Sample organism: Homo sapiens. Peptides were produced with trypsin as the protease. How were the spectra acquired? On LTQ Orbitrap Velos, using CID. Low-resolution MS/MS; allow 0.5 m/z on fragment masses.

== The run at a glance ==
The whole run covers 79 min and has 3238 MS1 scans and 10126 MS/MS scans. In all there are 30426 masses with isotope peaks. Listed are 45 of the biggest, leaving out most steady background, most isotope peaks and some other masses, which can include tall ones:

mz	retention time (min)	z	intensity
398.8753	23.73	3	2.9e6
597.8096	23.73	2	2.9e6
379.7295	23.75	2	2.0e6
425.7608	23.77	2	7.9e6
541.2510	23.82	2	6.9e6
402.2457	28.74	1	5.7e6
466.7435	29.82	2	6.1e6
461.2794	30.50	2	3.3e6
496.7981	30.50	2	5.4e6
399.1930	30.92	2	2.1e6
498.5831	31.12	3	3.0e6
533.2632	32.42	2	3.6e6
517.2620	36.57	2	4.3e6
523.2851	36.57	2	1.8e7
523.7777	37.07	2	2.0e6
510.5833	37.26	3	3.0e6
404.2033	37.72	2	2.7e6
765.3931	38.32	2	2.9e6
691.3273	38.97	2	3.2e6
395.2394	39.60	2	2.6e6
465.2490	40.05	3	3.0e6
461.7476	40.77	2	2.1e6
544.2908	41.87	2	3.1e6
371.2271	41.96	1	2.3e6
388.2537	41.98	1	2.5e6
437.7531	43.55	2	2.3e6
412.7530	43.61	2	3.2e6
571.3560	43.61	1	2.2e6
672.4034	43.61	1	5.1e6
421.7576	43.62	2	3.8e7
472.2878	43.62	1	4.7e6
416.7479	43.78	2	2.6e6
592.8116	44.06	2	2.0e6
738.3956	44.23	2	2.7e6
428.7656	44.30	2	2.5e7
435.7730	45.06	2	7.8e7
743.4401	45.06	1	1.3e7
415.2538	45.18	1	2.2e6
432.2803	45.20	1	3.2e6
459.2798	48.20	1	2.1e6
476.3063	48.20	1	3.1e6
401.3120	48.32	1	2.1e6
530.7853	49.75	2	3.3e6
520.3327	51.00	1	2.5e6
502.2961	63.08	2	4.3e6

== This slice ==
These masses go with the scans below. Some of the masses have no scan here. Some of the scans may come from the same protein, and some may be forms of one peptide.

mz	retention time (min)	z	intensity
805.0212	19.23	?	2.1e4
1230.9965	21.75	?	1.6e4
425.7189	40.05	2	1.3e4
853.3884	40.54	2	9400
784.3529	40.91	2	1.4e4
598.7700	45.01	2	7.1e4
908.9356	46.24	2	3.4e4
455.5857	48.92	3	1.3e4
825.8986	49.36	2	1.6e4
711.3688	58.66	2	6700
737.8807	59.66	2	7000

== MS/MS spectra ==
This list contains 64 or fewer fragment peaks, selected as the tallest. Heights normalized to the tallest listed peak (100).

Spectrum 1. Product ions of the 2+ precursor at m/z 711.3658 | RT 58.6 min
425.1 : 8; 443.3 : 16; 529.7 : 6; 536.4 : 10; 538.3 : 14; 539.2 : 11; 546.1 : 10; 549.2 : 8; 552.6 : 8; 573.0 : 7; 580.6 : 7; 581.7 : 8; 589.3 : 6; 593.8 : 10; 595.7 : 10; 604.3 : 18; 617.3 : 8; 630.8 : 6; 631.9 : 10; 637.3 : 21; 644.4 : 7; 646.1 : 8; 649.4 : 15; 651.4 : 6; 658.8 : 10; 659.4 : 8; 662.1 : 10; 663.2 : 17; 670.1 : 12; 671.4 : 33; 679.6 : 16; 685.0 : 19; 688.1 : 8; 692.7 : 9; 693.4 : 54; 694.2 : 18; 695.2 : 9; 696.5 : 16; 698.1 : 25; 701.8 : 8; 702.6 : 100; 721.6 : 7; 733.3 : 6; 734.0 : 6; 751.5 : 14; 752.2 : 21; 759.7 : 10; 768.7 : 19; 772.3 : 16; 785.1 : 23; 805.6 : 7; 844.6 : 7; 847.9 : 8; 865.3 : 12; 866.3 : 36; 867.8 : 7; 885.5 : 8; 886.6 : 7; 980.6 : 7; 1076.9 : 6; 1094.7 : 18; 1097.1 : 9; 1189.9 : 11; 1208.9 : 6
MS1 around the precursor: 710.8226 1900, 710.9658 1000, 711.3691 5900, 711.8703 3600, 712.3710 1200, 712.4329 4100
Ion assignments:
  536.4 y4
  637.3 y5
  751.5 y6
  866.3 y7
  1094.7 y9
  604.3 y10++
  443.3 b4
  671.4 b6
  646.1 b11++
  733.3 y6-H2O
  538.3 b5-H2O
  702.6 precursor-H2O++
ID: TLLDIDNTRM[Oxidation]TL
Est. probability: 99%

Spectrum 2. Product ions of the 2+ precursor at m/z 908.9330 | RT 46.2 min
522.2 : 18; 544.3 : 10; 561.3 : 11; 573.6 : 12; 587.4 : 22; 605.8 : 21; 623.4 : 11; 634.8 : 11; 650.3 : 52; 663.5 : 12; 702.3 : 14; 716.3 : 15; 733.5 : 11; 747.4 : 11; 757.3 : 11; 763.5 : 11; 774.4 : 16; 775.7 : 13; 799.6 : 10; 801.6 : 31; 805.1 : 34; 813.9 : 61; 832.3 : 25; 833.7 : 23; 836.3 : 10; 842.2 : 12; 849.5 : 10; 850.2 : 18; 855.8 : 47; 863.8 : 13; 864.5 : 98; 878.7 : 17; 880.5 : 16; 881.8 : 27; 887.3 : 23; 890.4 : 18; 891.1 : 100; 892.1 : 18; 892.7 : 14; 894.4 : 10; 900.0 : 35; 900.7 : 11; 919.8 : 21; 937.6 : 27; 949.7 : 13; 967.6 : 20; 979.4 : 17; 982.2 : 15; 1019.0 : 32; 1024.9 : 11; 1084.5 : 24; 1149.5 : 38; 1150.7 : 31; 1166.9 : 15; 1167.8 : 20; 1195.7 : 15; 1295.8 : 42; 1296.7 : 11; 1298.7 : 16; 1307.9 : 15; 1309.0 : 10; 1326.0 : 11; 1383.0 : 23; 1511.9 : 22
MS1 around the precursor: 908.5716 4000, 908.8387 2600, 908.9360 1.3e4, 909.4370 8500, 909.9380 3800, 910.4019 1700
Ion assignments:
  522.2 y5
  650.3 y6
  763.5 y7
  937.6 y9
  1084.5 y10
  663.5 y12++
  801.6 y14++
  733.5 b6
  880.5 b7
  967.6 b8
  1167.8 b10
  1295.8 b11
  1383.0 b12
  1511.9 b13
  864.5 b15++
  587.4 b5-H2O
  949.7 b8-H2O
  900.0 precursor-H2O++
  1296.7 b11 13C
ID: NTLYLQM[Oxidation]SSLKSEDTA
Est. probability: 99%

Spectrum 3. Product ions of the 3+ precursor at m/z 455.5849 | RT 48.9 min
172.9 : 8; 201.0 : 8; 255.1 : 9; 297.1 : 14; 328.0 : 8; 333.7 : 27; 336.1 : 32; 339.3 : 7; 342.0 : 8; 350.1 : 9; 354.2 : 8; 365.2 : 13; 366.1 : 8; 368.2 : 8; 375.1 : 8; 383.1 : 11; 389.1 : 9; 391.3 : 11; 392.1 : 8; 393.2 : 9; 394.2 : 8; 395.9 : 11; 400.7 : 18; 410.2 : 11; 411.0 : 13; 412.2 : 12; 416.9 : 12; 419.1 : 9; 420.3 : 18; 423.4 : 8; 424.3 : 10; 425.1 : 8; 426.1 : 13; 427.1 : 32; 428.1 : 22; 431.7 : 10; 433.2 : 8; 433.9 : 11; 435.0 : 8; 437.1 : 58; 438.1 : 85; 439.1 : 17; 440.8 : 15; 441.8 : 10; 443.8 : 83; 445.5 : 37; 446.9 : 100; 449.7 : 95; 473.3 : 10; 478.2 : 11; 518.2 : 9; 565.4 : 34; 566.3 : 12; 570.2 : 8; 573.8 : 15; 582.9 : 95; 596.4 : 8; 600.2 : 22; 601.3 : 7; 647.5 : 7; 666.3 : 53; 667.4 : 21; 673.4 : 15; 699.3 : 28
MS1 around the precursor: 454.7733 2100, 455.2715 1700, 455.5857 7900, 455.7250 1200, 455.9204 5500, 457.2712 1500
Ion assignments:
  365.2 y3
  478.2 y4
  565.4 y5
  666.3 y6
  333.7 y6++
  518.2 y10++
  582.9 y11++
  647.5 y12++
  600.2 b6
  699.3 b7
  350.1 b7++
  400.7 b8++
  449.7 precursor-H2O+++
  566.3 y5 13C
  601.3 b6 13C
  667.4 y6 13C
ID: AEEKAAVTSLFAK
Est. probability: 99%

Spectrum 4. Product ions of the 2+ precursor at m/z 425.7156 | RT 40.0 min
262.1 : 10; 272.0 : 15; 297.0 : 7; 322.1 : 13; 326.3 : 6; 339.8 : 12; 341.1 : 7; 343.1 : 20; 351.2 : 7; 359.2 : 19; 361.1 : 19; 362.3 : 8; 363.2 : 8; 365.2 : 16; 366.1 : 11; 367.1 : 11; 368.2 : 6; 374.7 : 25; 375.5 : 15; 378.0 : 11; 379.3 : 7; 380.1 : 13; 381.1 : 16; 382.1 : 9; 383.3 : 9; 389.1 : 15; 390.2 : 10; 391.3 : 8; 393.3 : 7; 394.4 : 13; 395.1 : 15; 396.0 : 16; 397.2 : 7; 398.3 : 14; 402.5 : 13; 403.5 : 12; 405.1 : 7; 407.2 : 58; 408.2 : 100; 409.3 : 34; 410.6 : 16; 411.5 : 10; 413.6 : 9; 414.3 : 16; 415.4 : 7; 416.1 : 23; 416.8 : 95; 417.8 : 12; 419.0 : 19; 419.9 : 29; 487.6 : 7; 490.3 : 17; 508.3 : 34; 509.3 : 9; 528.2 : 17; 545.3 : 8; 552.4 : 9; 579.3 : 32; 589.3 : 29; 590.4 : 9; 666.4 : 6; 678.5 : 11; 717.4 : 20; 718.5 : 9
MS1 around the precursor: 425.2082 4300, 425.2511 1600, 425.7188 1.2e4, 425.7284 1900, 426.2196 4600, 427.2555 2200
Ion assignments:
  262.1 y2
  361.1 y3
  508.3 y4
  579.3 y5
  678.5 y6
  343.1 b4
  490.3 b5
  589.3 b6
  717.4 b7
  416.8 precursor-H2O++
  509.3 y4 13C
  590.4 b6 13C
  718.5 b7 13C
ID: GDVAFVKD
Est. probability: 99%

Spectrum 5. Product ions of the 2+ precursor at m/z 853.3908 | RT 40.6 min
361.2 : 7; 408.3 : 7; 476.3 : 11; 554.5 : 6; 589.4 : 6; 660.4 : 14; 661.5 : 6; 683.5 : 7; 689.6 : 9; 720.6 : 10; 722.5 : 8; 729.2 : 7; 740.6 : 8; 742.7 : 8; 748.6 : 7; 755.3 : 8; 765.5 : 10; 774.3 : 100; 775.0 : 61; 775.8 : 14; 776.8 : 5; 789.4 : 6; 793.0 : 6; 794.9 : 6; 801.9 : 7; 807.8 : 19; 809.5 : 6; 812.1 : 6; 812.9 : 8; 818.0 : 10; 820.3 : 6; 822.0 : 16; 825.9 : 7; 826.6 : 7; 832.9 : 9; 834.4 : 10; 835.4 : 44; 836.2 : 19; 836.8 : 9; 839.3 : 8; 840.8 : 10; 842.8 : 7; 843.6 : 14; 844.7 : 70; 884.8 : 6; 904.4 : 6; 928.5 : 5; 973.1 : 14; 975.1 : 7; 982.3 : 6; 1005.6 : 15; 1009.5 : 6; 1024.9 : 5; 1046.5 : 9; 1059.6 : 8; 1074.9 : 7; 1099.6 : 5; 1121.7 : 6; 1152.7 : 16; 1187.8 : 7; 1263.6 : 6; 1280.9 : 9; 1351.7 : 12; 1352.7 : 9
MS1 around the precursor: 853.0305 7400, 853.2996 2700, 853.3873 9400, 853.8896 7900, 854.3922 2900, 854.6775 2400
Ion assignments:
  361.2 y3
  476.3 y4
  589.4 y5
  660.4 y6
  1005.6 y9
  1152.7 y10
  1351.7 y12
  774.3 y14++
  554.5 b6
  1046.5 b10
  1263.6 y11-NH3
  765.5 y14-H2O++
  408.3 b5-H2O
  683.5 b7-H2O
  1099.6 b11-H2O
  844.7 precursor-H2O++
  661.5 y6 13C
  1352.7 y12 13C
ID: GTPVAQM[Oxidation]TEDAIDGER
Est. probability: 99%

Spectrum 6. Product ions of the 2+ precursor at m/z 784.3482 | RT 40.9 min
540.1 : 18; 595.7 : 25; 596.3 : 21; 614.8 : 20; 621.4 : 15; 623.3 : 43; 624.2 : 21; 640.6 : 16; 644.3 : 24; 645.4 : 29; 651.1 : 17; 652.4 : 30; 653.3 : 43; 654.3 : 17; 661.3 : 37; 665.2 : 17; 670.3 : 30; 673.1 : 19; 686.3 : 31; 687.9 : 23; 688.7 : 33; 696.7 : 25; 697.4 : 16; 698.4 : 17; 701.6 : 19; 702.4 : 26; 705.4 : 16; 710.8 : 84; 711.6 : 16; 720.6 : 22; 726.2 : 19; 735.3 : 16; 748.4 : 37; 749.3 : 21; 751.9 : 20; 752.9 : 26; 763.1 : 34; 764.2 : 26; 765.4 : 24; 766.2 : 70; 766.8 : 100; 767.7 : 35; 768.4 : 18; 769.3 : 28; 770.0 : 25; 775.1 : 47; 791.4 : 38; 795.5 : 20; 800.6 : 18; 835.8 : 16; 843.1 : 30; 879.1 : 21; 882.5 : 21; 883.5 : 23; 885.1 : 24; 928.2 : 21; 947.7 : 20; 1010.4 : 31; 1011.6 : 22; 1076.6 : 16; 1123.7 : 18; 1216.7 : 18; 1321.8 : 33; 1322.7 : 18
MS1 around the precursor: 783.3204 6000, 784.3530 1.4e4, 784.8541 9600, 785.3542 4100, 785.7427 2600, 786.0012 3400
Ion assignments:
  621.4 y5
  768.4 y6
  882.5 y7
  1010.4 y8
  1123.7 y9
  670.3 y11++
  686.3 b6
  800.6 b7
  1321.8 b11
  710.8 b12++
  540.1 b5-H2O
  661.3 b11++ or y11-H2O++
  775.1 precursor-H2O++
  1011.6 y8 13C
  1322.7 b11 13C
ID: LDSELKNM[Oxidation]QDMVE
Est. probability: 98%

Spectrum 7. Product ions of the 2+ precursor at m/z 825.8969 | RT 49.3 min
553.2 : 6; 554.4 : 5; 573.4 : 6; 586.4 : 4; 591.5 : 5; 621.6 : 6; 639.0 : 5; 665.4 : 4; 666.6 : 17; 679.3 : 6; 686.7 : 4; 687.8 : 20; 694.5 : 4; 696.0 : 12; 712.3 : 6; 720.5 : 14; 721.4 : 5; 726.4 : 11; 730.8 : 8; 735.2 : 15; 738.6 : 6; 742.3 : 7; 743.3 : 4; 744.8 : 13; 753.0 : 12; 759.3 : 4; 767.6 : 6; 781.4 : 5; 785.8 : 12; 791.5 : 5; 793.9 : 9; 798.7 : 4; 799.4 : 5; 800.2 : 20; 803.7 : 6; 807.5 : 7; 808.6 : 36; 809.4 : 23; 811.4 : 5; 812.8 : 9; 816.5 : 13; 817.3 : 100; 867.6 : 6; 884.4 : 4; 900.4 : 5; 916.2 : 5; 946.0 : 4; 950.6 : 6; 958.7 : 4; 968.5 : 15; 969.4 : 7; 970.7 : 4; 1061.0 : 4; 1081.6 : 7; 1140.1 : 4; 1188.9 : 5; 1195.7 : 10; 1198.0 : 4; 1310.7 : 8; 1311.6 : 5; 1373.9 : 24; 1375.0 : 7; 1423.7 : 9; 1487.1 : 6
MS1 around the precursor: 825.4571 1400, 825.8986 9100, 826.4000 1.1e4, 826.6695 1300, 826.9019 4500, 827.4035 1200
Ion assignments:
  591.5 y5
  720.5 y6
  867.6 y7
  968.5 y8
  1081.6 y9
  1195.7 y10
  1310.7 y11
  1423.7 y12
  696.0 b12++
  573.4 y5-H2O
  665.4 b6-H2O
  666.6 b6-NH3
  767.6 b7-NH3
  817.3 precursor-H2O++
  721.4 y6 13C
  969.4 y8 13C
  1311.6 y11 13C
ID: QVLDNLTM[Oxidation]EKSDLE
Est. probability: 99%

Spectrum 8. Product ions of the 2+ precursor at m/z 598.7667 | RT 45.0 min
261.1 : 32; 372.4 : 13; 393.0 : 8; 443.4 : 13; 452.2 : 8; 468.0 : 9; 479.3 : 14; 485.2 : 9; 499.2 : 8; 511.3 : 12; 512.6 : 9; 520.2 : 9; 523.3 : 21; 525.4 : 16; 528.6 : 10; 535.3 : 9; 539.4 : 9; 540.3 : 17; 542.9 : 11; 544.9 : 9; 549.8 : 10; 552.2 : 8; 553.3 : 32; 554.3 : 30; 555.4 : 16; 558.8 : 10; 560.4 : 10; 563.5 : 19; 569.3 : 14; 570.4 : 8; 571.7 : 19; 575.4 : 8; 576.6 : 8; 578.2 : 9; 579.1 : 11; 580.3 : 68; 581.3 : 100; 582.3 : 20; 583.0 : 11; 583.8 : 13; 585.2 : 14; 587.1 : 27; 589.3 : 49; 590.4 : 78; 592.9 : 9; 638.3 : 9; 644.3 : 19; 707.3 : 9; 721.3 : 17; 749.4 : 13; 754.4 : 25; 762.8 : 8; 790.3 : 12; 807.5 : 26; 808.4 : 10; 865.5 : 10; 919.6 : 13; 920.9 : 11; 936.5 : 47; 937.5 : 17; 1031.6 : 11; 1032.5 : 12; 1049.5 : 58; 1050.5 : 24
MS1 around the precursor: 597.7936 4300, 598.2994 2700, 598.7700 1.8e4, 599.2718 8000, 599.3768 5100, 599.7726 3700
Ion assignments:
  261.1 y2
  553.3 y4
  754.4 y6
  443.4 b4
  644.3 b6
  807.5 b7
  936.5 b8
  1049.5 b9
  589.3 precursor-H2O++
  808.4 b7 13C
  937.5 b8 13C
  1050.5 b9 13C
ID: ALEESNYELE
Est. probability: 99%

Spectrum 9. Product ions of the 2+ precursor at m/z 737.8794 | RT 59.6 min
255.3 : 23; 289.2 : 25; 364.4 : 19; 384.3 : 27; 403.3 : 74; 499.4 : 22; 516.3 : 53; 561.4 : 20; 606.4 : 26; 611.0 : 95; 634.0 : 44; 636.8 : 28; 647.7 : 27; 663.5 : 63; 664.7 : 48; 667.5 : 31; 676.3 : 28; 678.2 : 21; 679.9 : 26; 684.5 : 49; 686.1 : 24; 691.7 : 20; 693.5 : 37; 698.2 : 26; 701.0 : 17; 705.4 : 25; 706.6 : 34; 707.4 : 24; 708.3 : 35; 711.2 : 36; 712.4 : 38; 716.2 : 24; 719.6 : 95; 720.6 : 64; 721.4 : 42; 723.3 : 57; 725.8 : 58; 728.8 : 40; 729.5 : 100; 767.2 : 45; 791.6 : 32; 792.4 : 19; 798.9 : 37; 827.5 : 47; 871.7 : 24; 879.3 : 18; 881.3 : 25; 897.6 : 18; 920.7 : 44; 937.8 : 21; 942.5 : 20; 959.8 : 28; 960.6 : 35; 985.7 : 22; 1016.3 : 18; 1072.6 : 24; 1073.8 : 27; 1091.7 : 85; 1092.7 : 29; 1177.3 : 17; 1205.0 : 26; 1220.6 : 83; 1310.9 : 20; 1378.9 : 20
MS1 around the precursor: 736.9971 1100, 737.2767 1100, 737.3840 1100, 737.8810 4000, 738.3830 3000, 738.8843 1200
Ion assignments:
  289.2 y3
  403.3 y4
  516.3 y5
  663.5 y6
  791.6 y7
  920.7 y8
  1091.7 y10
  1220.6 y11
  611.0 y11++
  667.5 y12++
  255.3 b2
  384.3 b3
  684.5 b6
  959.8 b8
  1072.6 b9
  499.4 y5-NH3
  942.5 b8-NH3
  728.8 precursor-H2O++
  792.4 y7 13C
  1092.7 y10 13C
ID: [Acetyl]-VLEGNEQFINAAK
Est. probability: 70%

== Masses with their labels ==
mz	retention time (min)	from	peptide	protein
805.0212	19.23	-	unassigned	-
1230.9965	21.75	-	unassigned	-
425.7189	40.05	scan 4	GDVAFVKD	TF of Bos taurus, a contaminant
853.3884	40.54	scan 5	GTPVAQM[Oxidation]TEDAIDGER	C3 of Bos taurus, a contaminant
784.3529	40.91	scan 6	LDSELKNM[Oxidation]QDMVE	KRT1 (or a close relative), a contaminant
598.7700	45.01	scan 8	ALEESNYELE	KRT10 (or a close relative), a contaminant
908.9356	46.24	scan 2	NTLYLQM[Oxidation]SSLKSEDTA	-
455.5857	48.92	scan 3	AEEKAAVTSLFAK	Hemoglobin fetal subunit beta (P02081) of Bos taurus (or a close relative), a contaminant
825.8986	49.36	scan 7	QVLDNLTM[Oxidation]EKSDLE	KRT9 (or a close relative), a contaminant
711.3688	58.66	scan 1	TLLDIDNTRM[Oxidation]TL	KRT9 (or a close relative), a contaminant
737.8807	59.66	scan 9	[Acetyl]-VLEGNEQFINAAK (uncertain)	Trypsin (P00761) of Sus scrofa (or a close relative), a contaminant, if the peptide is right

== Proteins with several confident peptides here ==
- Scans 1 and 7: 2 peptides of Keratin, type I cytoskeletal 9 (KRT9, P35527), a common contaminant. These scans cover residues 225-236 and 262-275 of its 623 residues.